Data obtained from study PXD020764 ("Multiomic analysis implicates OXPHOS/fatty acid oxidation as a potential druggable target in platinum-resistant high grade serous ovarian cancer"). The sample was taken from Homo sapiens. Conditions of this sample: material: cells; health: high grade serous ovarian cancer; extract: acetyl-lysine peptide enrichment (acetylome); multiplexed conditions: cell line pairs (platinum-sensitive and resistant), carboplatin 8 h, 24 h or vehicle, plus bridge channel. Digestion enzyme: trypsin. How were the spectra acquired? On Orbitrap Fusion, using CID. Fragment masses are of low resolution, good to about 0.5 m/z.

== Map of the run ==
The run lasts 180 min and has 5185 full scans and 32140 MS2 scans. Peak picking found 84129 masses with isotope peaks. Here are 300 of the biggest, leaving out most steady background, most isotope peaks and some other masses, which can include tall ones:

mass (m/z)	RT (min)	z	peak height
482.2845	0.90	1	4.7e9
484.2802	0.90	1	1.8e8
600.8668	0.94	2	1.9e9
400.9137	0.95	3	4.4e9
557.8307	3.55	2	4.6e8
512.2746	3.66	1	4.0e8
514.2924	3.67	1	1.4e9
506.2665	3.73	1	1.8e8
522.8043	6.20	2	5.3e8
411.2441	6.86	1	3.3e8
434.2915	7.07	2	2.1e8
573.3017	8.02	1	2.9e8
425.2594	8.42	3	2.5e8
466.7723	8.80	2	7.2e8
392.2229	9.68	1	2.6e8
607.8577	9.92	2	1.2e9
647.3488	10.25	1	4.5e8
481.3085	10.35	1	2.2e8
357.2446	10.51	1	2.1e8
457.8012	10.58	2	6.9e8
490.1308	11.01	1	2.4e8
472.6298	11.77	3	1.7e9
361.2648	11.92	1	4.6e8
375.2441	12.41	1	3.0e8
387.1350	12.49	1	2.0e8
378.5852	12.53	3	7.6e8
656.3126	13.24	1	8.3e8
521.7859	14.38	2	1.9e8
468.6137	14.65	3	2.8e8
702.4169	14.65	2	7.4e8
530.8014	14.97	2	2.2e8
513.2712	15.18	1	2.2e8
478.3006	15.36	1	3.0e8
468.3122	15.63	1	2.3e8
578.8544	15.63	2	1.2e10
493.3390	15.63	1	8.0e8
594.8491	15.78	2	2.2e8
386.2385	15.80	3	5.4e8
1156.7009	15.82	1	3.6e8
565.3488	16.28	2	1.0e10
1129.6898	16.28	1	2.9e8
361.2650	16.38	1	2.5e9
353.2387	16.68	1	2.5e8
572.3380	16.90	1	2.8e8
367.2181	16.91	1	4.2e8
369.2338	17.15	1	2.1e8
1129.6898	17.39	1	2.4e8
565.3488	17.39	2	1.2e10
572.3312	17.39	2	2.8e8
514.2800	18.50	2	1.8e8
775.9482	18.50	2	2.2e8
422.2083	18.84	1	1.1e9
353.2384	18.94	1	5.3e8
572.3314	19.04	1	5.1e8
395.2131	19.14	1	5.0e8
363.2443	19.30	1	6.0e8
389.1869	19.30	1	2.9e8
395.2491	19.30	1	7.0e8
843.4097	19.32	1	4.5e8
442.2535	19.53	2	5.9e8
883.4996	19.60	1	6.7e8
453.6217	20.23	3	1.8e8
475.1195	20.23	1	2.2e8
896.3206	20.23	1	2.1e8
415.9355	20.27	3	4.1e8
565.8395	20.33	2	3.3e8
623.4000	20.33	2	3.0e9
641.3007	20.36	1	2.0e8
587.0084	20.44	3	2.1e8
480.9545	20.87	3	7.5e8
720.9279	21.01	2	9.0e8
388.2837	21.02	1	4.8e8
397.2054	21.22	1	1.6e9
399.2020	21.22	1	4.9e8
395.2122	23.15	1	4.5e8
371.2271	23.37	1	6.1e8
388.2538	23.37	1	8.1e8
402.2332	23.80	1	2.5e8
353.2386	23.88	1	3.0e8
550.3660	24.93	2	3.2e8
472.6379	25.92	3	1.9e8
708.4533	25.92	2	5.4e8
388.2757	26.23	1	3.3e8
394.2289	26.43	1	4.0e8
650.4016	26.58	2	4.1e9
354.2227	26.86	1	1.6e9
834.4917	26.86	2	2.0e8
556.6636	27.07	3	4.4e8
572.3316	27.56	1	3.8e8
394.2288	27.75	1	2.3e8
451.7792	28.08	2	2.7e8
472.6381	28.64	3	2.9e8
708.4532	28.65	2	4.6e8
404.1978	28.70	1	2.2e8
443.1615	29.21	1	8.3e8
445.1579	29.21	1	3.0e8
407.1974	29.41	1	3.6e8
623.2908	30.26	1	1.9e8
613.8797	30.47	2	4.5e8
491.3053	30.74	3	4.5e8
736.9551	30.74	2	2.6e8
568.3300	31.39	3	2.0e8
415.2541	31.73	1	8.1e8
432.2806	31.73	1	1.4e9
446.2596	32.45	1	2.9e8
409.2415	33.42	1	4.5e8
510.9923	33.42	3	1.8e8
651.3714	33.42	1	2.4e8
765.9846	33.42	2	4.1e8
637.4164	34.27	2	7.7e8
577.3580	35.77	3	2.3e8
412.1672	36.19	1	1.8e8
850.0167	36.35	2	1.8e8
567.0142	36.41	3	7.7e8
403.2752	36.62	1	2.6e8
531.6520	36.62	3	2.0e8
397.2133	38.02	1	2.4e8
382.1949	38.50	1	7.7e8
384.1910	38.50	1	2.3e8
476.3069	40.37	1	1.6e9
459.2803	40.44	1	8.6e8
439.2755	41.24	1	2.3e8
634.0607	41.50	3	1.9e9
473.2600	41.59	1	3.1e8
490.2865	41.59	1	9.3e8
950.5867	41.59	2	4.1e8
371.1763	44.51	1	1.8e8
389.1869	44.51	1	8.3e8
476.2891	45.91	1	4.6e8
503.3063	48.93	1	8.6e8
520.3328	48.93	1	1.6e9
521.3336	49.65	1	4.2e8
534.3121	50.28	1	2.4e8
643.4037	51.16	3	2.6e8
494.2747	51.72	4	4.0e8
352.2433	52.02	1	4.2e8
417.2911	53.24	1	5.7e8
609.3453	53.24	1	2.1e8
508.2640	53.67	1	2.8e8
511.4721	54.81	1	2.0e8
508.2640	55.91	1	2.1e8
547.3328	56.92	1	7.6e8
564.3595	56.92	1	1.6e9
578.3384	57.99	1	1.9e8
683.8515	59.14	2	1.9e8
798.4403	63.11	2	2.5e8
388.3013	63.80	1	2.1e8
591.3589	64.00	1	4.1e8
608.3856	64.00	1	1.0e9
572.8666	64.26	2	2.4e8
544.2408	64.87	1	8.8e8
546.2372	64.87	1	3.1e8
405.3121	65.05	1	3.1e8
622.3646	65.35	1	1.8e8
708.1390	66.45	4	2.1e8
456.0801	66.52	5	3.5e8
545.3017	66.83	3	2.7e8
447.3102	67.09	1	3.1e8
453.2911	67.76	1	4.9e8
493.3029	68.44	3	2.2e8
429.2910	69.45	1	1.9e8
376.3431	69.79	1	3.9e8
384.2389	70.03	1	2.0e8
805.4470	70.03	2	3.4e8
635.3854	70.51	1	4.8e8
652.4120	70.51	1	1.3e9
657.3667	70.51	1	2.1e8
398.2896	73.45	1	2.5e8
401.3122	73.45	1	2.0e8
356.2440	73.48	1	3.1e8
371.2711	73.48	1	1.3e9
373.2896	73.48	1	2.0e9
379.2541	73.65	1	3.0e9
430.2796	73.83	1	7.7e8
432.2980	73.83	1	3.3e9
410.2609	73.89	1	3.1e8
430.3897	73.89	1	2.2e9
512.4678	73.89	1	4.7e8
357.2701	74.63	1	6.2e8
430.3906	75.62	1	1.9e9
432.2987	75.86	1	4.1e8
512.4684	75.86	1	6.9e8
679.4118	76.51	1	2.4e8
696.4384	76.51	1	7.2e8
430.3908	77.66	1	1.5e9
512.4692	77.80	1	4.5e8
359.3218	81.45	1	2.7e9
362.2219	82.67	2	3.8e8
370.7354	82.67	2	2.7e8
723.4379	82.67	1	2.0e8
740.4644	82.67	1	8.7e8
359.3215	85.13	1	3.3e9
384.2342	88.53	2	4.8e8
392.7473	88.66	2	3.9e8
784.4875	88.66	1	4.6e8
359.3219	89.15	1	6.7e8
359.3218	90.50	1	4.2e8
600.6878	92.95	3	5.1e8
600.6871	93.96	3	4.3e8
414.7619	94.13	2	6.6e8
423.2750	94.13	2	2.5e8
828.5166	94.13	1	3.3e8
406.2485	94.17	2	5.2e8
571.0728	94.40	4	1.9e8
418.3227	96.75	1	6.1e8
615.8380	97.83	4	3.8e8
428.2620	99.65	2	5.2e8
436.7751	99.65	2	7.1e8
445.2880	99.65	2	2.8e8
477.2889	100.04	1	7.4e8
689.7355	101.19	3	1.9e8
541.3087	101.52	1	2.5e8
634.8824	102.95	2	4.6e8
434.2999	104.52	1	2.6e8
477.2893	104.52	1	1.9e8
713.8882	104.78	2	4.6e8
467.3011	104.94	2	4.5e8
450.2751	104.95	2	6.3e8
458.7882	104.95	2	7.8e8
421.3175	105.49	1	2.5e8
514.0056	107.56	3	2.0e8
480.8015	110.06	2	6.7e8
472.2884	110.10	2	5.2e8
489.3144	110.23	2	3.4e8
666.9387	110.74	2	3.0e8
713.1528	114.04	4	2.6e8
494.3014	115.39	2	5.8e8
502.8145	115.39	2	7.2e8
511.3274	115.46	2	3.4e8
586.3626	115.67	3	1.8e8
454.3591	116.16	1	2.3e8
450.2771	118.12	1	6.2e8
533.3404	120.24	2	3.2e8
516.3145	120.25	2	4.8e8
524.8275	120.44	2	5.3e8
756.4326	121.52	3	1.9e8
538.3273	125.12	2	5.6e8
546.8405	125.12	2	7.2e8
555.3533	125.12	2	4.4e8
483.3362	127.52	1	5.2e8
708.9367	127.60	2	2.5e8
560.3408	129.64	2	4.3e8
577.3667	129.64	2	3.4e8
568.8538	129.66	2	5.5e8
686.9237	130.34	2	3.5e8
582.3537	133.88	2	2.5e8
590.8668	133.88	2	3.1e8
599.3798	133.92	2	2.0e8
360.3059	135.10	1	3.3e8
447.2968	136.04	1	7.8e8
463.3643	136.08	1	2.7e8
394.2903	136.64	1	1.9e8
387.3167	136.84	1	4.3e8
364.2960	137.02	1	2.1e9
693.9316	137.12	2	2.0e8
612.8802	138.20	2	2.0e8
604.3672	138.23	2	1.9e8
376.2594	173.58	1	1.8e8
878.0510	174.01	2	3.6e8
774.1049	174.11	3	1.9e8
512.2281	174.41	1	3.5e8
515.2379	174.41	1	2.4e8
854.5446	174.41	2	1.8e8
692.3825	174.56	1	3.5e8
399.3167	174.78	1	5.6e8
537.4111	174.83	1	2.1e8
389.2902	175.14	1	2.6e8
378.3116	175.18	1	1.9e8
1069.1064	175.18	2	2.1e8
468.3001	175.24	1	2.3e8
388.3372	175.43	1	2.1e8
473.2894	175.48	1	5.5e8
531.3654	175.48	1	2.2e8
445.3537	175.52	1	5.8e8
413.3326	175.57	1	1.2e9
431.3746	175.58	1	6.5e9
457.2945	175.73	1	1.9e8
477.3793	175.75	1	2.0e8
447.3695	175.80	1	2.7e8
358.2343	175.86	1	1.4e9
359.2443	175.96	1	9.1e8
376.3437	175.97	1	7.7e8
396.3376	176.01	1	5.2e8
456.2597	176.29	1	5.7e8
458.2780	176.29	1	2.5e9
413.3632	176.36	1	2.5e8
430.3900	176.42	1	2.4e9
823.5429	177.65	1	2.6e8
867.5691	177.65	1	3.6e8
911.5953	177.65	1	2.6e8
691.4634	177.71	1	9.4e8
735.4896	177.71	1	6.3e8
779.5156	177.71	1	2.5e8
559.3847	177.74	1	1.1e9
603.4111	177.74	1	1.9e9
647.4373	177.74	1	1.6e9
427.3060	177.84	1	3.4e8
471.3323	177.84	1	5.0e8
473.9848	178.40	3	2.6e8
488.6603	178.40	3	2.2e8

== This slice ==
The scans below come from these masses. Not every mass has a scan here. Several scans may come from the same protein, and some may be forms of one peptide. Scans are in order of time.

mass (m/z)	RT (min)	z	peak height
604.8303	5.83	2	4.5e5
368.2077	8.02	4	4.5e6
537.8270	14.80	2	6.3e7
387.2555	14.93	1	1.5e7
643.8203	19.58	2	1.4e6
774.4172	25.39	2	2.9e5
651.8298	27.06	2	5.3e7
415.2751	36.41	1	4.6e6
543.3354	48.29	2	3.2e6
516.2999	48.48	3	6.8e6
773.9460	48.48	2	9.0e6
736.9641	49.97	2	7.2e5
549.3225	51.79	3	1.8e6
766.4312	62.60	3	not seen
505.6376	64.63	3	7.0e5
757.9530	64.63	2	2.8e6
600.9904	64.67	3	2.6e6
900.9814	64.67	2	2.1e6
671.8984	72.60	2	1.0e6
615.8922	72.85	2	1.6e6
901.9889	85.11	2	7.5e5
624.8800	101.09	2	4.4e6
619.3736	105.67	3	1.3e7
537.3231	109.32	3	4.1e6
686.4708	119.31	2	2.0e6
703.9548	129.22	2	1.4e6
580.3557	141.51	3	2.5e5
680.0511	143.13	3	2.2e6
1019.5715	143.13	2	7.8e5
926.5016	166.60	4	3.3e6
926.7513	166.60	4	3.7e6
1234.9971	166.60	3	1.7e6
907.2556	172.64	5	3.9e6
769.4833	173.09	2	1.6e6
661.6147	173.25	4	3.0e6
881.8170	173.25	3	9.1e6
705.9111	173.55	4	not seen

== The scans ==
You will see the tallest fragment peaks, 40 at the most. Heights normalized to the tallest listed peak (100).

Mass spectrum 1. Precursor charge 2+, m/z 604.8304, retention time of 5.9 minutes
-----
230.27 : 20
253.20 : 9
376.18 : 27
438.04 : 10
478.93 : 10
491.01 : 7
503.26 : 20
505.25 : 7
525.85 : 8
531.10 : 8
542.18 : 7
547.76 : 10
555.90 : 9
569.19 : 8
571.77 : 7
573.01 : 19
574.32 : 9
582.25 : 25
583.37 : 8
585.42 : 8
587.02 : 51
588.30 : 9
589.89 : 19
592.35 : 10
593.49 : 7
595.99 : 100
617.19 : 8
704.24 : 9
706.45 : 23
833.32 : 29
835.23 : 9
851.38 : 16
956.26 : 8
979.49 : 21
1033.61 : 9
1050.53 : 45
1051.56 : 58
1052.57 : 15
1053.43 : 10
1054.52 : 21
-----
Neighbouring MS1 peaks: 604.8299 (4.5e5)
Match: (+229.16)-GSESGGEK(+229.16)
Match confidence: 95%
Other candidates: none in contention
Source protein: Sal-like protein 2 (SALL2, Q9Y467)
Annotation: y1 (376.18); b3 (503.26); y2 (505.25); prec-H2O²⁺ (595.99); b6 (704.24); y5 (706.45); b7 (833.32); y6 (835.23)

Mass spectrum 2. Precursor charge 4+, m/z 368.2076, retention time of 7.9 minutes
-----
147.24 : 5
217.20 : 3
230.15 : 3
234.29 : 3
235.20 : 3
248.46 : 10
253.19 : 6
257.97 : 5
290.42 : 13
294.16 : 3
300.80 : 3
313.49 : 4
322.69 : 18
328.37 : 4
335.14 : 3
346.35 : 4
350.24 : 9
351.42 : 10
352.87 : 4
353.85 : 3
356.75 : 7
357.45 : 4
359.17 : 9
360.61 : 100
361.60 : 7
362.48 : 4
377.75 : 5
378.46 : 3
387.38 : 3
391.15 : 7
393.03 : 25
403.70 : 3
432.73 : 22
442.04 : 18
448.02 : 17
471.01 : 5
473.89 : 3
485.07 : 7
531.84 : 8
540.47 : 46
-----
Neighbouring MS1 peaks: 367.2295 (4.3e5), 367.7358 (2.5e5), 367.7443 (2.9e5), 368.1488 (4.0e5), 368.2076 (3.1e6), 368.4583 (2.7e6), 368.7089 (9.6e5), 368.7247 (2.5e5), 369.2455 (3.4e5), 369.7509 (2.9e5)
Match: no reliable match

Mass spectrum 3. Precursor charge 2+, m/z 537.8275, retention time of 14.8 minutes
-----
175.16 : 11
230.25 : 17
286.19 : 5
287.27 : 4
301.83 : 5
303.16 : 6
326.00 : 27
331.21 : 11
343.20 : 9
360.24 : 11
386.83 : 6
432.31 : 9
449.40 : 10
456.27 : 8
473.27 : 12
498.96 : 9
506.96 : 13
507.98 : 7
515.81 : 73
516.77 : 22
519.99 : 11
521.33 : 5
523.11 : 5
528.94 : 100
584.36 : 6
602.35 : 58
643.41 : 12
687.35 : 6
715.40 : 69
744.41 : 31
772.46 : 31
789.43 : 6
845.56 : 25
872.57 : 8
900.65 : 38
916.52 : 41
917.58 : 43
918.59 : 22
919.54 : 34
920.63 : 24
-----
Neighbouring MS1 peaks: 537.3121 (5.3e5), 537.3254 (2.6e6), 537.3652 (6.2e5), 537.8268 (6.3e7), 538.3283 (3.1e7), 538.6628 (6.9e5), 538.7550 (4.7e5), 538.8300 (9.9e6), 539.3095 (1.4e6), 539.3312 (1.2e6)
Match: (+229.16)-TTK(+42.01)LGQR
Match confidence: 99%
Other candidates: none in contention
Source protein: Bromodomain-containing protein 4 (BRD4, O60885)
Annotation: y1 (175.16); y2-NH3 (286.19); b1 (331.21); y3-NH3 (343.20); y3 (360.24); b5²⁺ (386.83); b2 (432.31); y4-NH3 (456.27); y4 (473.27); prec-H2O²⁺ (528.94); b3-H2O (584.36); b3 (602.35); y5 (643.41); b4 (715.40); y6 (744.41); b5 (772.46); a6 (872.57); b6 (900.65)

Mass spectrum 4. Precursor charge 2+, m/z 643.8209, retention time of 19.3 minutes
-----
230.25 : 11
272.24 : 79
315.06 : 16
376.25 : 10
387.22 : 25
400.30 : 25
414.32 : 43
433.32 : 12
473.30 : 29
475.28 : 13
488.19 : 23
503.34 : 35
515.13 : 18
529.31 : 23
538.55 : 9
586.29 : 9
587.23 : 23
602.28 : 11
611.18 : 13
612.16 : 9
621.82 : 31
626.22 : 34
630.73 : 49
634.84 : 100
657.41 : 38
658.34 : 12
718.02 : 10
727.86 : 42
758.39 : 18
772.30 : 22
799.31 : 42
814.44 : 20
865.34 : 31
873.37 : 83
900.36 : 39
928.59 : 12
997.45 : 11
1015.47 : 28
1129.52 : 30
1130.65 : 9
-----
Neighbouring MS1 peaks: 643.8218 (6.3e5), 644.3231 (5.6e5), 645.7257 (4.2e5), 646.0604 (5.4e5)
Match: (+42.01)-ASNVTNK(+42.01)TDPR
Match confidence: 99%
Other candidates: none in contention
Source protein: Heterogeneous nuclear ribonucleoproteins C1/C2 (HNRNPC, P07910)
Annotation: y2 (272.24); b3 (315.06); y3 (387.22); b7²⁺ (400.30); b4 (414.32); y4 (488.19); b5 (515.13); y10²⁺ (587.23); b6-H2O (611.18); prec-H2O²⁺ (634.84); y5 (658.34); y6 (772.30); b7 (799.31); y7 (873.37); b8 (900.36); b9-H2O (997.45); b9 (1015.47)

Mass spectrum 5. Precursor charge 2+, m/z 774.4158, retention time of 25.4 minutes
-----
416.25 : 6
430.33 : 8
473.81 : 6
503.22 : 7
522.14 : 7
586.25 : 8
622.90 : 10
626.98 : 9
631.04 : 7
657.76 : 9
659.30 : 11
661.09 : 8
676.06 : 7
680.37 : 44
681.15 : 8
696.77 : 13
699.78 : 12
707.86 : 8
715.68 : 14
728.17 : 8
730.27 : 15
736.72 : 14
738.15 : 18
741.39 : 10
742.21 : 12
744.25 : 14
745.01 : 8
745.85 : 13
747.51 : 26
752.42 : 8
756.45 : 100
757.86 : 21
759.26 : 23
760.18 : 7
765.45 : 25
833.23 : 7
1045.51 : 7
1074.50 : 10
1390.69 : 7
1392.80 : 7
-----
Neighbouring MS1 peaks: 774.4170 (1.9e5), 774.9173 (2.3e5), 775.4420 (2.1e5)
Compared with scan 1, the neutral mass is about 339.17 Da heavier. Shared peaks include scan 1's b3 and b7. Shifted by that mass: that scan's y1 to 715.68 (y6 here), y5 to 1045.51 (y10 here).
Match: (+229.16)-GSESGGEK(+42.01)AISVR
Match confidence: 90%
Other candidates: none in contention
Source protein: Sal-like protein 2 (SALL2, Q9Y467)
Annotation: b3 (503.22); y6 (715.68); prec-H2O²⁺ (765.45); b7 (833.23); y10 (1045.51); b9 (1074.50)

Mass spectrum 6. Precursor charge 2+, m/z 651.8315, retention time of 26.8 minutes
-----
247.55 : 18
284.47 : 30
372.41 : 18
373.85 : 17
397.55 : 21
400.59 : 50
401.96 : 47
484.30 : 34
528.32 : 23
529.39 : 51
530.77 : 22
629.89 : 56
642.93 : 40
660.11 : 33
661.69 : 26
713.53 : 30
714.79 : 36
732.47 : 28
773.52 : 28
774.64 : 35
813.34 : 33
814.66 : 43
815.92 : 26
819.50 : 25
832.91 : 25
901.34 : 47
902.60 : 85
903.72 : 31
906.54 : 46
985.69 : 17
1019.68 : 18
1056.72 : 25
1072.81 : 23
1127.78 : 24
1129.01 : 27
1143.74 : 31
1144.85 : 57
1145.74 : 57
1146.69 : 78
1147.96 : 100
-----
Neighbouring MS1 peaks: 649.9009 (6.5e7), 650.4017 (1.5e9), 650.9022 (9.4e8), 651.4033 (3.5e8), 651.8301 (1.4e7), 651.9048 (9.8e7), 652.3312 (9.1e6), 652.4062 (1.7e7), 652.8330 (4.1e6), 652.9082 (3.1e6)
Match: no reliable match

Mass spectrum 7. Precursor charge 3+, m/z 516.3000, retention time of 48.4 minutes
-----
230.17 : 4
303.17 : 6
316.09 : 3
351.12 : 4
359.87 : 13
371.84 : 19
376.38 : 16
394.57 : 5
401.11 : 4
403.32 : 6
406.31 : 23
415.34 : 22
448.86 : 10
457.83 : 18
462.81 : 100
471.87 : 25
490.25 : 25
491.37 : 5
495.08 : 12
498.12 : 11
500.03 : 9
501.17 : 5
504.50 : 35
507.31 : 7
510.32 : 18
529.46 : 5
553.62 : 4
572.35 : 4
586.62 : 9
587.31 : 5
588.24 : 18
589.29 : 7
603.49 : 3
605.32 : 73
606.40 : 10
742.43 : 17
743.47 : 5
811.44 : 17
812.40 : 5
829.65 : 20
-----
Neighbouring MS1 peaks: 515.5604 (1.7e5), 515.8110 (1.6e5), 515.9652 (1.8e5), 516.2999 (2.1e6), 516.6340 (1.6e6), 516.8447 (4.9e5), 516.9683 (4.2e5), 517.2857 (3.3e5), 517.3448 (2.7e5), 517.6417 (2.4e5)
Match: (+229.16)-NLDK(+42.01)SIDNK(+229.16)
Match confidence: 99%
Other candidates: none in contention
Source protein: Polyadenylate-binding protein 1 (PABPC1, P11940) (or a close relative)
Annotation: y3²⁺ (303.17); a1 (316.09); y4²⁺ (359.87); b4²⁺ (371.84); y1 (376.38); y5²⁺ (403.32); b5-H2O²⁺ (406.31); b5²⁺ (415.34); b6-H2O²⁺ (462.81); b6²⁺ (471.87); y2 (490.25); y2 13C (491.37); prec-H2O³⁺ (510.32); b7²⁺ (529.46); b3 (572.35); b8²⁺ (586.62); y3-H2O (587.31); y3-NH3 (588.24); y3-NH3 13C (589.29); y3 (605.32); y3 13C (606.40); b4 (742.43); b4 13C (743.47); b5-H2O (811.44); b5 (829.65)

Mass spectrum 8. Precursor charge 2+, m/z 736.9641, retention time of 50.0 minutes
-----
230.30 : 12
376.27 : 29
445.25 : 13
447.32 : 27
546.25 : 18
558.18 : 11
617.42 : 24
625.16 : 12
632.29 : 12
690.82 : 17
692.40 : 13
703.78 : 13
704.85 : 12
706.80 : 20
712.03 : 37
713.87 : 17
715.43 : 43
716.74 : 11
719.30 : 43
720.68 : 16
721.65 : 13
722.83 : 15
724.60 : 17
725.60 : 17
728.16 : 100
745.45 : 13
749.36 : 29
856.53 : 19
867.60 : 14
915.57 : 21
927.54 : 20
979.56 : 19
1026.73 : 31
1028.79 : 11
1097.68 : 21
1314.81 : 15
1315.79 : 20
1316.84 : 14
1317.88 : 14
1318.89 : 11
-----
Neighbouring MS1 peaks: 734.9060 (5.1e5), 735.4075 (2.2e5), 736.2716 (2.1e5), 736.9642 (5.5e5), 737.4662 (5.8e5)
Match: (+229.16)-SQLK(+42.01)QAVAK(+229.16)
Match confidence: 99%
Other candidates: none in contention
Source protein: 26S proteasome non-ATPase regulatory subunit 12 (PSMD12, O00232)
Annotation: y1 (376.27); b2 (445.25); y2 (447.32); y3 (546.25); y4 (617.42); prec-H2O²⁺ (728.16); y5 (745.45); b5 (856.53); y6 (915.57); b6 (927.54); b7 (1026.73); y7 (1028.79); b8 (1097.68)

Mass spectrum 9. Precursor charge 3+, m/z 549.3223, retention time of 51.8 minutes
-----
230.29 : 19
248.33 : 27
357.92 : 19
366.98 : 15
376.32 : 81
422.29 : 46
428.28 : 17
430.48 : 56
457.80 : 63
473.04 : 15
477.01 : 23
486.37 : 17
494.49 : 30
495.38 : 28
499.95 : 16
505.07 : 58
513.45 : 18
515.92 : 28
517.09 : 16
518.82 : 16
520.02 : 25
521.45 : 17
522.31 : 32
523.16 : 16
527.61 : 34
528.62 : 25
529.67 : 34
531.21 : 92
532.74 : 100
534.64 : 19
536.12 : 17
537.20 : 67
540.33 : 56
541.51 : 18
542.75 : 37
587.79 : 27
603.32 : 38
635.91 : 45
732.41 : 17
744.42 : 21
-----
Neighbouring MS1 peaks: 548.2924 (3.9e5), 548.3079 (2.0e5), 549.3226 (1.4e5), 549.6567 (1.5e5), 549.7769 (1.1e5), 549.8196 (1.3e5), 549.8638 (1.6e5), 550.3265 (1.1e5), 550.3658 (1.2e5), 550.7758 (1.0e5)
Match: (+229.16)-ESAINVAEGK(+42.01)K(+229.16)
Match confidence: 98%
Other candidates: none in contention
Source protein: Stomatin-like protein 2, mitochondrial (STOML2, Q9UJZ1)
Annotation: y4²⁺ (366.98); y1 (376.32); b6²⁺ (422.29); b2-H2O (428.28); b7²⁺ (457.80); b8-H2O²⁺ (513.45); b8²⁺ (522.31); y3 (603.32); b10²⁺ (635.91); y4 (732.41); b5 (744.42)

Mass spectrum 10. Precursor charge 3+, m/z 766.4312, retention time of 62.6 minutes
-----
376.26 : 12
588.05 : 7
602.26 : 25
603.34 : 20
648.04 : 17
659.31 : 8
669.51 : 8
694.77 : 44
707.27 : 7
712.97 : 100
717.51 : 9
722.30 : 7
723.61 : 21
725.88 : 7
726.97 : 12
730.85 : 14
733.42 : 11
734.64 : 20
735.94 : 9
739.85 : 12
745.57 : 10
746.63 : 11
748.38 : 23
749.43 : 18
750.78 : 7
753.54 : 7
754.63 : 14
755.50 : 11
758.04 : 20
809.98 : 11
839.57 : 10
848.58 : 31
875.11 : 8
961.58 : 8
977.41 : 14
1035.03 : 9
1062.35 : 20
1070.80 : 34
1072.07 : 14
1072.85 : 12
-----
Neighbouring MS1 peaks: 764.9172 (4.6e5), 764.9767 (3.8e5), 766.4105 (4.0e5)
Match: (+229.16)-DGFSK(+42.01)SMVNTK(+229.16)PEK(+229.16)
Match confidence: 99%
Other candidates: none in contention
Source protein: Hsp90 co-chaperone Cdc37 (CDC37, Q16543)
Annotation: y1 (376.26); y6²⁺ (588.05); y3 (602.26); y9²⁺ (746.63); b11-H2O²⁺ (839.57); b11²⁺ (848.58); y11²⁺ (875.11); b13²⁺ (961.58); y13²⁺ (977.41)

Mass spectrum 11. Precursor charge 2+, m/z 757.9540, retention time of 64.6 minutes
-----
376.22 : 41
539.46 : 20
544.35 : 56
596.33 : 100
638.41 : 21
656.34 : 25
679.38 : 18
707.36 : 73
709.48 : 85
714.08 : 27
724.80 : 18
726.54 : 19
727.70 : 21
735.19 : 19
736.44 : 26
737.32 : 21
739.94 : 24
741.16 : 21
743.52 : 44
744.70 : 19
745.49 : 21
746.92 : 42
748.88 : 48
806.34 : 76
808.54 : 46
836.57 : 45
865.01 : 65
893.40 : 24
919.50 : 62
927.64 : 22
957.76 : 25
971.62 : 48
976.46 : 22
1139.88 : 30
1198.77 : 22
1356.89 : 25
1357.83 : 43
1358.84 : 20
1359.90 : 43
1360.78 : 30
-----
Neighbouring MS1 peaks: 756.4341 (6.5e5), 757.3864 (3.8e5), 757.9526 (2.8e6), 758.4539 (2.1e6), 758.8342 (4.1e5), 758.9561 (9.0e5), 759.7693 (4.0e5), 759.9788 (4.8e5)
Match: (+229.16)-SGK(+42.01)YVLGYK(+229.16)
Match confidence: 99%
Other candidates: none in contention
Source protein: Large ribosomal subunit protein eL30 (RPL30, P62888)
Annotation: y1 (376.22); y2 (539.46); b3 (544.35); y3 (596.33); a4 (679.38); b4 (707.36); y4 (709.48); prec-H2O²⁺ (748.88); b5 (806.34); y5 (808.54); b6 (919.50); y6 (971.62); b7 (976.46); y8 (1198.77)

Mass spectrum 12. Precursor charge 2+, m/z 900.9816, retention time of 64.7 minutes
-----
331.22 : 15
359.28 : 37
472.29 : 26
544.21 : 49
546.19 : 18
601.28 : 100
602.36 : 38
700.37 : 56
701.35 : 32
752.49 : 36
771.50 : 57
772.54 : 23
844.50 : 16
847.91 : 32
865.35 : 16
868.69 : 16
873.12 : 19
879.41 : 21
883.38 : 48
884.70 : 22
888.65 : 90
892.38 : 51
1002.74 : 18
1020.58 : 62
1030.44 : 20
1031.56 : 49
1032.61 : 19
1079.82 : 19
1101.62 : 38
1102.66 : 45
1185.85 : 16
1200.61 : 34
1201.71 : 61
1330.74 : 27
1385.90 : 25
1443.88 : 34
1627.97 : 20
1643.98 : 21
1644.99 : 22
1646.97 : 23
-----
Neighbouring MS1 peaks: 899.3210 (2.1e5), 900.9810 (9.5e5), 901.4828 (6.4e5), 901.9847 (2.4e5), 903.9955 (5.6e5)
Match: (+229.16)-ELEVAEGGK(+42.01)AELER
Match confidence: 99%
Other candidates: none in contention
Source protein: Hsp90 co-chaperone Cdc37 (CDC37, Q16543)
Annotation: a1 (331.22); b1 (359.28); b2 (472.29); y4 (546.19); b3 (601.28); b3 13C (602.36); b4 (700.37); b4 13C (701.35); b5 (771.50); b5 13C (772.54); y7 (844.50); prec-H2O²⁺ (892.38); y9 (1030.44); y10 (1101.62); y11 (1200.61)

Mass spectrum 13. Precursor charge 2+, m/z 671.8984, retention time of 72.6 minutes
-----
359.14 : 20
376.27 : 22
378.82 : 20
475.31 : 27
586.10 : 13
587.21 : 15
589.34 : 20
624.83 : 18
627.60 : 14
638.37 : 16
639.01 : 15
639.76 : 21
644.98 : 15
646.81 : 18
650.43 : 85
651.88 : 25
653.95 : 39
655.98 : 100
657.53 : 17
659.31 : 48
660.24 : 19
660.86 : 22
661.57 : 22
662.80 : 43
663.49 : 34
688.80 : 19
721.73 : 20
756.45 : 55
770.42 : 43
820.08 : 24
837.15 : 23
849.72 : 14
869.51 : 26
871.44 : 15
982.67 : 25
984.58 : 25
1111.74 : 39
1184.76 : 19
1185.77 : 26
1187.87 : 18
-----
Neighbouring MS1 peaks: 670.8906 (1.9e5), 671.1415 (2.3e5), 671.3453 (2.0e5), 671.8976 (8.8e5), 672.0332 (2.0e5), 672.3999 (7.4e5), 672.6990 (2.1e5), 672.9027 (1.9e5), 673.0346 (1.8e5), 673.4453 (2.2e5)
Match: (+229.16)-ELNK(+42.01)ILEGR
Match confidence: 99%
Other candidates: none in contention
Source protein: Dihydrolipoyllysine-residue acetyltransferase component of pyruvate dehydrogenase complex, mitochondrial (DLAT, P10515)
Annotation: b1 (359.14); y5 (587.21); prec-H2O²⁺ (662.80); b4 (756.45); b5 (869.51); y7 (871.44); b6 (982.67); y8 (984.58); b7 (1111.74)

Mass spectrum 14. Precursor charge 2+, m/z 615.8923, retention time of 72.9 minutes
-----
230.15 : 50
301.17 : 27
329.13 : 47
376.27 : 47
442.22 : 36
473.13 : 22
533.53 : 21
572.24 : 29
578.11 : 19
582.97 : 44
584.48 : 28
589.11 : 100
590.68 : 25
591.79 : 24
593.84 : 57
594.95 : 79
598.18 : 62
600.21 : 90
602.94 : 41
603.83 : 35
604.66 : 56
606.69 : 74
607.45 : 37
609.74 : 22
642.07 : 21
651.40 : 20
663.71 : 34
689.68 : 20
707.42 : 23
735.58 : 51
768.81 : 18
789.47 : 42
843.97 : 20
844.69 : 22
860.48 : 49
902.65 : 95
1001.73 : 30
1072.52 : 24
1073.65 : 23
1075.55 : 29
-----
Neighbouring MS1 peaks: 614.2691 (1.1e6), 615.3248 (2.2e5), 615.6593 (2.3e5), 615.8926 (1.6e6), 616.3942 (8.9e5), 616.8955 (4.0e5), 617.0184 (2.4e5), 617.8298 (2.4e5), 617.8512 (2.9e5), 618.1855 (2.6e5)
Match: (+229.16)-VIFTK(+42.01)PVR
Match confidence: 95%
Other candidates: none in contention
Source protein: U5 small nuclear ribonucleoprotein TSSC4 (TSSC4, Q9Y5U2)
Annotation: a1 (301.17); b1 (329.13); b2 (442.22); b3 (589.11); prec-H2O²⁺ (606.69); y5 (642.07); y6 (789.47); b5 (860.48); y7 (902.65)

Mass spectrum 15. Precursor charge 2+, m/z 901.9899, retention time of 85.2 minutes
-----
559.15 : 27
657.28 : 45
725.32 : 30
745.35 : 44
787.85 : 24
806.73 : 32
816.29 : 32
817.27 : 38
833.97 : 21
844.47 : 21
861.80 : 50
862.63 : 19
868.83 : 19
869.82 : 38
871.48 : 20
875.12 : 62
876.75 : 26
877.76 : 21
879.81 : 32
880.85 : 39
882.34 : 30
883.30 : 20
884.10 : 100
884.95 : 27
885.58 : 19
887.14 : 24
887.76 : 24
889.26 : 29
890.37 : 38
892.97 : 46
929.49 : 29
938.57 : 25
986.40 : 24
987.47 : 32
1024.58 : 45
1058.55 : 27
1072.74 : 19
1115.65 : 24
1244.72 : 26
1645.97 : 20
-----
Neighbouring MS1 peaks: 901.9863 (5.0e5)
Match: (+229.16)-SLEEEK(+42.01)AAVTEAVR
Match confidence: 90%
Other candidates: none in contention
Source protein: Serine--tRNA ligase, mitochondrial (SARS2, Q9NP81)
Annotation: b3 (559.15); y7 (745.35); y8 (816.29); b5 (817.27); prec-H2O²⁺ (892.97); y9 (986.40); b6 (987.47); b7 (1058.55); y10 (1115.65); y11 (1244.72)

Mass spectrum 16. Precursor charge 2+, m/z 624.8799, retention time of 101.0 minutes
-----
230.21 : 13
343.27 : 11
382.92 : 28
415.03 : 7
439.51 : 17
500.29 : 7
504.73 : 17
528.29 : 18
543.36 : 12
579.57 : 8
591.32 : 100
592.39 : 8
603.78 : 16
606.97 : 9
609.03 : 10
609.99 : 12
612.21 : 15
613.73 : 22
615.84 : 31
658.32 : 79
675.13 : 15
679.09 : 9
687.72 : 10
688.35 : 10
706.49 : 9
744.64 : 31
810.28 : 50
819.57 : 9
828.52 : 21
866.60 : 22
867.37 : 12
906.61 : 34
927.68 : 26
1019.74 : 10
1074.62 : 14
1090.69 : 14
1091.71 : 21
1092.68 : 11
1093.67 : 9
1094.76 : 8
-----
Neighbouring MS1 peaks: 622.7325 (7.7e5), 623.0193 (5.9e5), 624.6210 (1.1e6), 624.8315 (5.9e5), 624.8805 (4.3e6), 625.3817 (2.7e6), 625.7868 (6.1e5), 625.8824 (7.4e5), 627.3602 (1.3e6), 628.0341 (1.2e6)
Match: (+229.16)-LSLDK(+42.01)VFR
Match confidence: 99%
Other candidates: none in contention
Source protein: Stomatin-like protein 2, mitochondrial (STOML2, Q9UJZ1)
Annotation: b1 (343.27); b5²⁺ (415.03); b3 (543.36); y4 (591.32); y4 13C (592.39); prec-H2O²⁺ (615.84); b4 (658.32); y5-H2O (688.35); y5 (706.49); y6 (819.57); b5 (828.52); y7 (906.61); b6 (927.68); b7 (1074.62)

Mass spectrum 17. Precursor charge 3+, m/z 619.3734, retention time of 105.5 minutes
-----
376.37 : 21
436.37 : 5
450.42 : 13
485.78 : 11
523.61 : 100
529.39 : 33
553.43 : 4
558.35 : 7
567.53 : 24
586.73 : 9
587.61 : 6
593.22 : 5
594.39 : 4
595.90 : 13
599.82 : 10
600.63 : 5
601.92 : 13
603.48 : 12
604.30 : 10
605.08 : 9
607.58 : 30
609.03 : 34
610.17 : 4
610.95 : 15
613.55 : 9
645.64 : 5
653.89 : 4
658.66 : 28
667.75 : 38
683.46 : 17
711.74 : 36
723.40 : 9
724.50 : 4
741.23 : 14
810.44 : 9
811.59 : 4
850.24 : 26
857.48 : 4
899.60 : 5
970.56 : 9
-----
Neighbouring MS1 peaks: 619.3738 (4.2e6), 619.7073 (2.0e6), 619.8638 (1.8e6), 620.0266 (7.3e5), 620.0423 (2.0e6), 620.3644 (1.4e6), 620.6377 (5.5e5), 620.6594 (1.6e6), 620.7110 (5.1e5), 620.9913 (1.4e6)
Match: (+229.16)-DRVTVVFSTVFK(+229.16)
Match confidence: 99%
Other candidates: none in contention
Source protein: Actin-related protein 2/3 complex subunit 2 (ARPC2, O15144)
Annotation: y1 (376.37); b6²⁺ (450.42); y2 (523.61); b8-H2O²⁺ (558.35); b8²⁺ (567.53); b9-H2O²⁺ (609.03); prec-H2O³⁺ (613.55); b10-H2O²⁺ (658.66); b10²⁺ (667.75); b4-H2O (683.46); y4 (723.40); y4 13C (724.50); b11²⁺ (741.23); y5 (810.44); y5 13C (811.59); b6 (899.60)

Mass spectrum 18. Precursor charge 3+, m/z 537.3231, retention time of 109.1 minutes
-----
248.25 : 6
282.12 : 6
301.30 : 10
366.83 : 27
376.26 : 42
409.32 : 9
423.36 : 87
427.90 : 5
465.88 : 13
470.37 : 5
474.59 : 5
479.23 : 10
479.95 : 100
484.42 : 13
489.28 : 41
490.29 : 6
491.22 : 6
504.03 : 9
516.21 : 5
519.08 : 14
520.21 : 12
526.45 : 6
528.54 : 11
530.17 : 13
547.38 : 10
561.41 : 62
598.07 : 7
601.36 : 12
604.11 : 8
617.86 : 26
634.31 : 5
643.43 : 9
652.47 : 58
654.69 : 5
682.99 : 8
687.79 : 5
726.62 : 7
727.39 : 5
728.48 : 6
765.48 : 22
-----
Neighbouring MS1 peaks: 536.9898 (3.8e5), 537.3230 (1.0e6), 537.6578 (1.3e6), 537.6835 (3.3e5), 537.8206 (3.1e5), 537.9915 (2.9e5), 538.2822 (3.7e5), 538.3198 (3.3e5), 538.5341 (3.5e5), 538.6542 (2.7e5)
Match: (+229.16)-FSHMLLYLK(+229.16)
Match confidence: 99%
Other candidates: none in contention
Source protein: Rho GTPase-activating protein 29 (ARHGAP29, Q52LW3)
Annotation: b3²⁺ (301.30); b4²⁺ (366.83); y1 (376.26); b5²⁺ (423.36); b6²⁺ (479.95); y2 (489.28); y2 13C (490.29); b7²⁺ (561.41); b3 (601.36); b8²⁺ or y8²⁺ (617.86); y3-H2O (634.31); y3 (652.47); y4 (765.48)

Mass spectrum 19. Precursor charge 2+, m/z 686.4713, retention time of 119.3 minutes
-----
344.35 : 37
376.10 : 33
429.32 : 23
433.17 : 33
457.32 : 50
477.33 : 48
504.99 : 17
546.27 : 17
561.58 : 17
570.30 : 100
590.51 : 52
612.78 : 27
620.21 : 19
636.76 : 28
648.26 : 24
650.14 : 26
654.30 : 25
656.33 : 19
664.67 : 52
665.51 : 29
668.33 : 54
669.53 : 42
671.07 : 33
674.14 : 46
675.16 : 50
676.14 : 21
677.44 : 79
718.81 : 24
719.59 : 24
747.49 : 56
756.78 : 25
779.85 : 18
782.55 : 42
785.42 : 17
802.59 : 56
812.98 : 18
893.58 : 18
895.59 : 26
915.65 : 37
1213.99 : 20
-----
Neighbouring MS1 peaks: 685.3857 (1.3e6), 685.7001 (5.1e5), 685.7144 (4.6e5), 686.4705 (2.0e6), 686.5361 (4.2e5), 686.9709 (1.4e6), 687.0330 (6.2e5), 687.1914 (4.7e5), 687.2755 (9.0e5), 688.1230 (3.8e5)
Match: (+229.16)-NILIVLTK(+229.16)
Match confidence: 85%
Other candidates: none in contention
Source protein: THO complex subunit 2 (THOC2, Q8NI27)
Annotation: b1 (344.35); y1 (376.10); a2 (429.32); b2 (457.32); y2 (477.33); b3 (570.30); y3 (590.51); prec-H2O²⁺ (677.44); b5 (782.55); y5 (802.59); b6 (895.59); y6 (915.65)

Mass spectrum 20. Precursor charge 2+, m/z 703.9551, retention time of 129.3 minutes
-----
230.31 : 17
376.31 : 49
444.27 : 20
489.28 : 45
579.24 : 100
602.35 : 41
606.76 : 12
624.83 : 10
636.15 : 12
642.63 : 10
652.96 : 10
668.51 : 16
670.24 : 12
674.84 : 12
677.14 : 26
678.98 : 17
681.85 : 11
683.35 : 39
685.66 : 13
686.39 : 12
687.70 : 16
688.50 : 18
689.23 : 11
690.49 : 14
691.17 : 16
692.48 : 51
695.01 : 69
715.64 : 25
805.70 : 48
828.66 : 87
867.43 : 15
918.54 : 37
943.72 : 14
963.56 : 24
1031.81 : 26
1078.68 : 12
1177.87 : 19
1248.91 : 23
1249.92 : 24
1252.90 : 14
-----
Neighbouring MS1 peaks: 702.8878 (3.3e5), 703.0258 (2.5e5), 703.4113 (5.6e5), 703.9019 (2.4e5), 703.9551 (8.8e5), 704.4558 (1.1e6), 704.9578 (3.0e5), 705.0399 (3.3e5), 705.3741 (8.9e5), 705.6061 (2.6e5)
Match: (+229.16)-SFDLLILK(+229.16)
Match confidence: 99%
Other candidates: none in contention
Source protein: THO complex subunit 2 (THOC2, Q8NI27)
Annotation: y1 (376.31); y2 (489.28); b3 (579.24); y3 (602.35); b4 (692.48); prec-H2O²⁺ (695.01); y4 (715.64); b5 (805.70); y5 (828.66); b6 (918.54); y6 (943.72); b7 (1031.81)

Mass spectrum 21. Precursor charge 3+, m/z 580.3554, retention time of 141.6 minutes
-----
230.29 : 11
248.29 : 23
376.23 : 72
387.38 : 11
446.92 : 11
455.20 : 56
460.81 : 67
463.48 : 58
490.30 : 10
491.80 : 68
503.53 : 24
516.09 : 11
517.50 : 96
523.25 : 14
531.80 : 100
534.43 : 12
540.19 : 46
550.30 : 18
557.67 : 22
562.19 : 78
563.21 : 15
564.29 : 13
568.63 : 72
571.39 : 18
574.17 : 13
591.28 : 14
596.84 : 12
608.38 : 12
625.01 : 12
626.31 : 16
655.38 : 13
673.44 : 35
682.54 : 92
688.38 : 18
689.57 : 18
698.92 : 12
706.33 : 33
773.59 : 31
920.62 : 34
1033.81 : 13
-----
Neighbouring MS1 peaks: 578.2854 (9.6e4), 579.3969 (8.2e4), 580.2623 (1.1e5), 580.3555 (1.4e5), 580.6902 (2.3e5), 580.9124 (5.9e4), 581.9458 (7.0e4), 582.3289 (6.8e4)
Match: (+229.16)-LIK(+42.01)FFIDQSK(+229.16)
Match confidence: 99%
Other candidates: none in contention
Source protein: Heat shock protein 75 kDa, mitochondrial (TRAP1, Q12931)
Annotation: y1 (376.23); b4²⁺ (387.38); b5²⁺ (460.81); y2 (463.48); b6²⁺ (517.50); y7²⁺ (557.67); y3 (591.28); b3-H2O (608.38); b3 (626.31); b9-H2O²⁺ (673.44); b9²⁺ (682.54); y4-H2O (688.38); y9²⁺ (698.92); y4 (706.33); b4 (773.59); b5 (920.62); b6 (1033.81)

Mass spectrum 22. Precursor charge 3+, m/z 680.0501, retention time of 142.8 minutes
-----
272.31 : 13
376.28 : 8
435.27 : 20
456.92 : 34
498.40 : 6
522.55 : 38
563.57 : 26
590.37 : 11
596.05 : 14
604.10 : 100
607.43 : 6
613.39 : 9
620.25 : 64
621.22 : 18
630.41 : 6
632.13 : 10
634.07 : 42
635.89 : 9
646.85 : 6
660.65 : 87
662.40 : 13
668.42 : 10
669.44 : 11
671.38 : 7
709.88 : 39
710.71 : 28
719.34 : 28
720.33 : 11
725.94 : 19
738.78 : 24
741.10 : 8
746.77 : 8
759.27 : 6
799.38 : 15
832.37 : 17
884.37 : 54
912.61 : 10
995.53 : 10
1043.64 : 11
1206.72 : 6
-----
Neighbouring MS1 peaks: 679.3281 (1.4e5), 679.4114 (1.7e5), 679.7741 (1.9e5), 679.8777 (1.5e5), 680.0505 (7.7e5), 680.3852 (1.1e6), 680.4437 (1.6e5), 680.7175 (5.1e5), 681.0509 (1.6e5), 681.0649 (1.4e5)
Match: (+229.16)-AIIASNIMYIVGQYPR
Match confidence: 99%
Other candidates: none in contention
Source protein: Exportin-1 (XPO1, O14980)
Annotation: y2 (272.31); y3 (435.27); b7²⁺ (456.92); y8²⁺ (498.40); b8²⁺ (522.55); y9²⁺ or y4 (563.57); b9²⁺ (604.10); y5 (620.25); y5 13C (621.22); b10²⁺ (660.65); b11²⁺ (709.88); y6 (719.34); y6 13C (720.33); b12²⁺ (738.78); b6 (799.38); y7 (832.37); b14²⁺ (884.37); b7 (912.61); y8 (995.53); b8 (1043.64); b9 (1206.72)

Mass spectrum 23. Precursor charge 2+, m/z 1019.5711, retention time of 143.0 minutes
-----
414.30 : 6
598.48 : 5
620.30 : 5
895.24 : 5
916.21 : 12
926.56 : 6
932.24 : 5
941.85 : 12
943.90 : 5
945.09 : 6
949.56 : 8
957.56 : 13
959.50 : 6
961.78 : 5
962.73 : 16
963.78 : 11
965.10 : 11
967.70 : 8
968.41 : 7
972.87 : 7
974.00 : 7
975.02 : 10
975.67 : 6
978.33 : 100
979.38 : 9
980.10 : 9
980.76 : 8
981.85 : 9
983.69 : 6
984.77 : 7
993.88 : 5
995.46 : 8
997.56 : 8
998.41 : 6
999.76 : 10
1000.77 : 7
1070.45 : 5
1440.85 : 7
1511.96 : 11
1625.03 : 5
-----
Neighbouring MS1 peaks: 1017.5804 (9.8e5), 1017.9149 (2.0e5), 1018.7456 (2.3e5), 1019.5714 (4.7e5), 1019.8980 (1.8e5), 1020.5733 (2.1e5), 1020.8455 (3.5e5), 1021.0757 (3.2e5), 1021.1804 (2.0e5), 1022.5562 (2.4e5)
Match: (+229.16)-AIIASNIMYIVGQYPR
Match confidence: 90%
Other candidates: none in contention
Source protein: Exportin-1 (XPO1, O14980)
Annotation: b2 (414.30); b4 (598.48); y8 (995.46); y12 (1440.85); y13 (1511.96); y14 (1625.03)

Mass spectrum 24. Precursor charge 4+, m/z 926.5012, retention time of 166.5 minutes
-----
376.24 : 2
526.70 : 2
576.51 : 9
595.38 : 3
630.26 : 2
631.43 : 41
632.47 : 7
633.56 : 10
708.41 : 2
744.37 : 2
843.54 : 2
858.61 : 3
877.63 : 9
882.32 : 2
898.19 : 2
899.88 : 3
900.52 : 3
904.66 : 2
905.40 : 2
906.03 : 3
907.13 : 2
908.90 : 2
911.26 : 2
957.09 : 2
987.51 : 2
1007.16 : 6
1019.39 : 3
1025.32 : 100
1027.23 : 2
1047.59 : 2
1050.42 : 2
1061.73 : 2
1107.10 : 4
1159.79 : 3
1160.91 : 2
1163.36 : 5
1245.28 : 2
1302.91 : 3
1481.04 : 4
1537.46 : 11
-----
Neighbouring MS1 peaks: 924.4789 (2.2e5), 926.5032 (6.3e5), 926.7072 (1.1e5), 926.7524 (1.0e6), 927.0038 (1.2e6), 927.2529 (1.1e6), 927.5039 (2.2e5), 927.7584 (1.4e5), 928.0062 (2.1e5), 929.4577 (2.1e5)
Match: (+229.16)-RVYGSFLVNPESGYNVSLLYDLENLPASK(+229.16)
Match confidence: 90%
Other candidates: none in contention
Source protein: Actin-related protein 2/3 complex subunit 2 (ARPC2, O15144)
Annotation: b8²⁺ (576.51); y4 (631.43); y4 13C (632.47); b9²⁺ (633.56); y5 (744.37); y6 (858.61); b14²⁺ (899.88); b19²⁺ (1163.36)

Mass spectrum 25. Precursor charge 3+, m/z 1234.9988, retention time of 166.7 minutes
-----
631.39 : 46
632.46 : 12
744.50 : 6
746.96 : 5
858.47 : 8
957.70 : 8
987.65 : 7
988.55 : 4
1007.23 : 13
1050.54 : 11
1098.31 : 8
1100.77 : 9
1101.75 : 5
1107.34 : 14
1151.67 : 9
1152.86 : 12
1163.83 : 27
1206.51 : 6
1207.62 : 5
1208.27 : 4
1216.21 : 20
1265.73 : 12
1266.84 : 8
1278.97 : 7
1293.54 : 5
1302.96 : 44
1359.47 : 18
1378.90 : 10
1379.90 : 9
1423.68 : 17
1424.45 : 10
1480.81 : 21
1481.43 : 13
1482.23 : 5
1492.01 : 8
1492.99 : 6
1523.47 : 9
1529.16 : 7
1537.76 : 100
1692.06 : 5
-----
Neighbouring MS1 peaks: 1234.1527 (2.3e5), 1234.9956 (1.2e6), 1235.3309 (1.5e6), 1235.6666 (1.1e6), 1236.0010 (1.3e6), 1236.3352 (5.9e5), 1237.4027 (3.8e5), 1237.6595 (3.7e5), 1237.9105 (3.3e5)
Same neutral mass as scan 24, in a different charge state and at about the same time. Shared peaks include that scan's y4, y5 and y6.
Match: (+229.16)-RVYGSFLVNPESGYNVSLLYDLENLPASK(+229.16)
Match confidence: 90%
Other candidates: none in contention
Source protein: Actin-related protein 2/3 complex subunit 2 (ARPC2, O15144)
Annotation: y4 (631.39); y4 13C (632.46); y5 (744.50); y6 (858.47); y7 (987.65); y7 13C (988.55); y8 (1100.77); y8 13C (1101.75); b8 (1151.67); b9 (1265.73); b9 13C (1266.84); y10 (1378.90); y10 13C (1379.90); b23²⁺ (1423.68); y13 (1692.06)

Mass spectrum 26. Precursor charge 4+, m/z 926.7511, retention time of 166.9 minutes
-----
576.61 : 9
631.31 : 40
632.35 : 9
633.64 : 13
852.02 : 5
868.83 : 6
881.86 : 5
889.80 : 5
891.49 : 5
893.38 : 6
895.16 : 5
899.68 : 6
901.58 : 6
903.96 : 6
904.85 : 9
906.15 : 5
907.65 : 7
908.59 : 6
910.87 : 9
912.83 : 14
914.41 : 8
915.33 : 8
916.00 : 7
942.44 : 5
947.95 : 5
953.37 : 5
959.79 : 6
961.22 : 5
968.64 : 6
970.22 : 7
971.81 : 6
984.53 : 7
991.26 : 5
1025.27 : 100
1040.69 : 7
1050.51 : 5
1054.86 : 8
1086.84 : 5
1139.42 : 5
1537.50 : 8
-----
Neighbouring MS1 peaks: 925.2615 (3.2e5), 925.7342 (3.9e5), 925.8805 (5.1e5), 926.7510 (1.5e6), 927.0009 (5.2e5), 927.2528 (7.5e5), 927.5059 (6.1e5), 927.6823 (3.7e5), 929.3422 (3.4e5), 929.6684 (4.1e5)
Match: not identified

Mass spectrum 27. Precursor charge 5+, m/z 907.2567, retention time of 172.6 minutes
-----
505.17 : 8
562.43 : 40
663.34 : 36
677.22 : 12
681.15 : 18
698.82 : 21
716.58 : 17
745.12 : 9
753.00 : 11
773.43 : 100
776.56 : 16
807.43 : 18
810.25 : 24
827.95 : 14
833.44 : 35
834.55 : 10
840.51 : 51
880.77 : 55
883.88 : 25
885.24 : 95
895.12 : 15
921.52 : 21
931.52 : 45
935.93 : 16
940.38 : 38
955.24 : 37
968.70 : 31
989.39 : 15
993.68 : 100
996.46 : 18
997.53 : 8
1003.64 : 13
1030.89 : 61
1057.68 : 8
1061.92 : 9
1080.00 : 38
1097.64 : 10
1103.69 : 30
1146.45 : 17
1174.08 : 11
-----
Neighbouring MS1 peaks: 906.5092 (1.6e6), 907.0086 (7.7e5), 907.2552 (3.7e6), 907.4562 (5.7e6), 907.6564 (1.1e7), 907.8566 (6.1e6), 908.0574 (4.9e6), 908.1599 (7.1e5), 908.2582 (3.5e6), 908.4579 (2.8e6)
Match: (+229.16)-RC(+57.02)PHPLTFDVNNPLHLDYVMAAANLFAQTYGLTGSQDR
Match confidence: 90%
Other candidates: none in contention
Source protein: Ubiquitin-like modifier-activating enzyme 1 (UBA1, P22314)
Annotation: y4 (505.17); y5 (562.43); y6 (663.34); y7 (776.56); y8 (833.44); y8 13C (834.55); b19³⁺ (840.51); b22³⁺ (931.52); b23³⁺ (955.24); y9 (996.46); y9 13C (997.53); b25³⁺ (1030.89); y20²⁺ (1057.68); y10 (1097.64)

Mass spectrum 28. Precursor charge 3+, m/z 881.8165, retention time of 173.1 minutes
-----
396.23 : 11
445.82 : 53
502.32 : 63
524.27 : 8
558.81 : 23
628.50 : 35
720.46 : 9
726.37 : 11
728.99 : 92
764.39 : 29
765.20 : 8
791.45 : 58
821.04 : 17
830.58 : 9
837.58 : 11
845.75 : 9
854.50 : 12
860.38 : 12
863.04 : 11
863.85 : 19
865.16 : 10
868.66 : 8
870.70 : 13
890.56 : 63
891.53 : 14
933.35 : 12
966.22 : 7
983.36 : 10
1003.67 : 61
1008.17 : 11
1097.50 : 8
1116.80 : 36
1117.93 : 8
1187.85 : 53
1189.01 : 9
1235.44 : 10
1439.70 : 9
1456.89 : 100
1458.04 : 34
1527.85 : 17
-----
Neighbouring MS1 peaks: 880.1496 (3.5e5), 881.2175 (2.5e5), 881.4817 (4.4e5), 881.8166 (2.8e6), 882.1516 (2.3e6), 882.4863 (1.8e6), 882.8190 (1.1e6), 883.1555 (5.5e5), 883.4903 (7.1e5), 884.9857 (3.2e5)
Match: (+229.16)-SVVLYVILAPFDNEQSDLVHR
Match confidence: 99%
Other candidates: none in contention
Source protein: 26S proteasome non-ATPase regulatory subunit 12 (PSMD12, O00232)
Annotation: b6²⁺ (445.82); y4 (524.27); b4 (628.50); y6 (726.37); y12²⁺ (728.99); y13²⁺ (764.39); b5 (791.45); y14²⁺ (821.04); y7 (854.50); y15-H2O²⁺ (868.66); b6 (890.56); b6 13C (891.53); b7 (1003.67); y9 (1097.50); b8 (1116.80); b8 13C (1117.93); b9 (1187.85); b9 13C (1189.01); b20²⁺ (1235.44); y12-NH3 (1439.70); y12 (1456.89); y12 13C (1458.04); y13 (1527.85)

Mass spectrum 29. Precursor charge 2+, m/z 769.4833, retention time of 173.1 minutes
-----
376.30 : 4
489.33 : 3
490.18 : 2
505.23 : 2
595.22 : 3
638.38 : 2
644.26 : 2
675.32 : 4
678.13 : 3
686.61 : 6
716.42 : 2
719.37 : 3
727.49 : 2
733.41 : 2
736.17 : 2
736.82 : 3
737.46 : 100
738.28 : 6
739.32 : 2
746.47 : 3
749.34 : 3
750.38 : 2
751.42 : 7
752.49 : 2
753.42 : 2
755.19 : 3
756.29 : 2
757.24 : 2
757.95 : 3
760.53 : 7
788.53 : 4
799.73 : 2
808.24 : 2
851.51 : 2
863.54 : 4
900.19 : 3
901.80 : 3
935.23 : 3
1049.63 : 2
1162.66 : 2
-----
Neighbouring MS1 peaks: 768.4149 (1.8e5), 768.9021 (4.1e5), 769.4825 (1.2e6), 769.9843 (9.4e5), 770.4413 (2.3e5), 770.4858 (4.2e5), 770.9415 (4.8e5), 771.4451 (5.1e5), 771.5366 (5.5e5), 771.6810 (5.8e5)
Match: (+229.16)-LFM(+15.99)ILWLK(+229.16)
Match confidence: 90%
Other candidates: none in contention
Source protein: Chloride intracellular channel protein 4 (CLIC4, Q9Y696) (or a close relative)
Annotation: y1 (376.30); y2 (489.33); y3 (675.32); prec-H2O²⁺ (760.53); y4 (788.53); b5 (863.54); b6 (1049.63); b7 (1162.66)

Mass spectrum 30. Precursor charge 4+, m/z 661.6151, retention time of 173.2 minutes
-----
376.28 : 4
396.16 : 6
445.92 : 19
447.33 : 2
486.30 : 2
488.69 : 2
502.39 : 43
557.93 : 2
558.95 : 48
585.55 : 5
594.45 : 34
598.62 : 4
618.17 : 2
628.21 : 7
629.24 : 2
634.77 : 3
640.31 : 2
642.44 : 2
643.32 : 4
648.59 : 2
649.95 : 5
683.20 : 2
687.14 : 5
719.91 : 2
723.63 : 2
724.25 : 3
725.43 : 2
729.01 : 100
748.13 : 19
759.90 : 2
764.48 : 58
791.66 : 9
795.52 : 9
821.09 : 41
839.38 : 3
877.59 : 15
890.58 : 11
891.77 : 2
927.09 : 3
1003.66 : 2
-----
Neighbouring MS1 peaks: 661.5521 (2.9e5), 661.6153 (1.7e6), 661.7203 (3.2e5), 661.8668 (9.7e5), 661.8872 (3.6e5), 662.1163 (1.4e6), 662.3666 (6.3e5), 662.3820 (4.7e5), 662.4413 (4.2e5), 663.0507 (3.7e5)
Same neutral mass as scan 28, at another charge and at about the same time. Shared peaks include that scan's b5, b6, b6²⁺, b7, y12²⁺, y13²⁺ and y14²⁺.
Match: (+229.16)-SVVLYVILAPFDNEQSDLVHR
Match confidence: 90%
Other candidates: none in contention
Source protein: 26S proteasome non-ATPase regulatory subunit 12 (PSMD12, O00232)
Annotation: b6²⁺ (445.92); b7²⁺ (502.39); b8²⁺ (558.95); b9²⁺ (594.45); y12²⁺ (729.01); y13²⁺ (764.48); b5 (791.66); y14²⁺ (821.09); y15²⁺ (877.59); b6 (890.58); b6 13C (891.77); y16²⁺ (927.09); b7 (1003.66)

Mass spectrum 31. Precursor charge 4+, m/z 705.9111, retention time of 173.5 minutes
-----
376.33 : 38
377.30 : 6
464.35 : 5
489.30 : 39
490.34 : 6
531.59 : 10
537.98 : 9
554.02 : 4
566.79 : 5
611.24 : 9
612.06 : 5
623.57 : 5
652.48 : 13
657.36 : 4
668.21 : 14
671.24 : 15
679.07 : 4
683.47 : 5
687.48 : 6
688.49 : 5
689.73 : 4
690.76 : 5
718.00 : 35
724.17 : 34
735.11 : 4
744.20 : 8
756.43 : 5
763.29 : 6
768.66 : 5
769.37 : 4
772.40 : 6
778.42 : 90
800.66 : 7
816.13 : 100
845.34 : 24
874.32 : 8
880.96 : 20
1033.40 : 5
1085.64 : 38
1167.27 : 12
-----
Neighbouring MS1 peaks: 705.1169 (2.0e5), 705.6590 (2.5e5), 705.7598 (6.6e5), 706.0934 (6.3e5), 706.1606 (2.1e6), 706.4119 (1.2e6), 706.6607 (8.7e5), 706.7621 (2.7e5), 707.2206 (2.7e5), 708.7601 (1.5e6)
Match: (+229.16)-LAATAVGGGFFLLQLANHTGYIK(+229.16)
Match confidence: 99%
Other candidates: none in contention
Source protein: FUN14 domain-containing protein 2 (FUNDC2, Q9BWH2)
Annotation: y1 (376.33); y1 13C (377.30); y2 (489.30); y2 13C (490.34); y7²⁺ (531.59); b10²⁺ (537.98); b11²⁺ (611.24); y9²⁺ (623.57); y3 (652.48); b5 (657.36); b12²⁺ (668.21); y10²⁺ (687.48); y11-H2O²⁺ (735.11); y11²⁺ (744.20); b6 (756.43); y12²⁺ (800.66); b15²⁺ (845.34); y13²⁺ (874.32); b16²⁺ (880.96); y17²⁺ (1033.40)

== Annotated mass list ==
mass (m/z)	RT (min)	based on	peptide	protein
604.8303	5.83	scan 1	(+229.16)-GSESGGEK(+229.16)	SALL2
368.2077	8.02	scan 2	unknown	-
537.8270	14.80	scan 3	(+229.16)-TTK(+42.01)LGQR	BRD4
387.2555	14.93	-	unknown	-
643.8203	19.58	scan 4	(+42.01)-ASNVTNK(+42.01)TDPR	HNRNPC
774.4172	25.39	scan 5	(+229.16)-GSESGGEK(+42.01)AISVR	SALL2
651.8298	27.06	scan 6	unknown	-
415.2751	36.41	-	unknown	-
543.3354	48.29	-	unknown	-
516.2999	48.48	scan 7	(+229.16)-NLDK(+42.01)SIDNK(+229.16)	PABPC1 (or a close relative)
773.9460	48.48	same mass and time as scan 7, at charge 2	(+229.16)-NLDK(+42.01)SIDNK(+229.16)	PABPC1 (or a close relative)
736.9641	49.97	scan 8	(+229.16)-SQLK(+42.01)QAVAK(+229.16)	PSMD12
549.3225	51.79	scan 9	(+229.16)-ESAINVAEGK(+42.01)K(+229.16)	STOML2
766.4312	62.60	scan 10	(+229.16)-DGFSK(+42.01)SMVNTK(+229.16)PEK(+229.16)	CDC37
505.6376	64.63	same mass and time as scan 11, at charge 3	(+229.16)-SGK(+42.01)YVLGYK(+229.16)	RPL30
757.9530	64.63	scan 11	(+229.16)-SGK(+42.01)YVLGYK(+229.16)	RPL30
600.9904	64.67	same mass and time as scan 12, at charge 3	(+229.16)-ELEVAEGGK(+42.01)AELER	CDC37
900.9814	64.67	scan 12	(+229.16)-ELEVAEGGK(+42.01)AELER	CDC37
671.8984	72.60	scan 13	(+229.16)-ELNK(+42.01)ILEGR	DLAT
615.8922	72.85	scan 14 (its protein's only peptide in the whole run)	(+229.16)-VIFTK(+42.01)PVR	TSSC4 (rests on one peptide)
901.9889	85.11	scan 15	(+229.16)-SLEEEK(+42.01)AAVTEAVR	SARS2
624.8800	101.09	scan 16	(+229.16)-LSLDK(+42.01)VFR	STOML2
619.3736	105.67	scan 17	(+229.16)-DRVTVVFSTVFK(+229.16)	ARPC2
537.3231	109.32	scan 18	(+229.16)-FSHMLLYLK(+229.16)	ARHGAP29
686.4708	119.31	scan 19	(+229.16)-NILIVLTK(+229.16)	THOC2
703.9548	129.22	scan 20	(+229.16)-SFDLLILK(+229.16)	THOC2
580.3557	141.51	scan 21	(+229.16)-LIK(+42.01)FFIDQSK(+229.16)	TRAP1
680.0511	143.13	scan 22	(+229.16)-AIIASNIMYIVGQYPR	XPO1
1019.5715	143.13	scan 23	(+229.16)-AIIASNIMYIVGQYPR	XPO1
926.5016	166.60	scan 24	(+229.16)-RVYGSFLVNPESGYNVSLLYDLENLPASK(+229.16)	ARPC2
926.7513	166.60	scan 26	unknown	-
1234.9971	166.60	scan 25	(+229.16)-RVYGSFLVNPESGYNVSLLYDLENLPASK(+229.16)	ARPC2
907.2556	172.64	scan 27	(+229.16)-RC(+57.02)PHPLTFDVNNPLHLDYVMAAANLFAQTYGLTGSQDR	UBA1
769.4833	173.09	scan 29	(+229.16)-LFM(+15.99)ILWLK(+229.16)	CLIC4 (or a close relative)
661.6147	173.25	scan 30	(+229.16)-SVVLYVILAPFDNEQSDLVHR	PSMD12
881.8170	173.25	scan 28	(+229.16)-SVVLYVILAPFDNEQSDLVHR	PSMD12
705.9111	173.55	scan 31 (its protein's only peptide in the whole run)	(+229.16)-LAATAVGGGFFLLQLANHTGYIK(+229.16)	FUNDC2 (rests on one peptide)

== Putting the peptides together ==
- Scans 1 and 5: 2 peptides of Sal-like protein 2 (SALL2, Q9Y467). These scans cover residues 787-799 of its 1007 residues.
- Scans 8, 28 and 30: 2 peptides of 26S proteasome non-ATPase regulatory subunit 12 (PSMD12, O00232). These scans cover residues 95-103 and 269-289 of its 456 residues.
- Scans 9 and 16: 2 peptides of Stomatin-like protein 2, mitochondrial (STOML2, Q9UJZ1). These scans cover residues 141-148 and 212-222 of its 356 residues.
- Scans 10 and 12: 2 peptides of Hsp90 co-chaperone Cdc37 (CDC37, Q16543). These scans cover residues 70-83 and 122-135 of its 378 residues.
- Scans 17, 24 and 25: 2 peptides of Actin-related protein 2/3 complex subunit 2 (ARPC2, O15144). These scans cover residues 78-106 and 159-170 of its 300 residues.
- Scans 19 and 20: 2 peptides of THO complex subunit 2 (THOC2, Q8NI27). These scans cover residues 673-680 and 1122-1129 of its 1593 residues.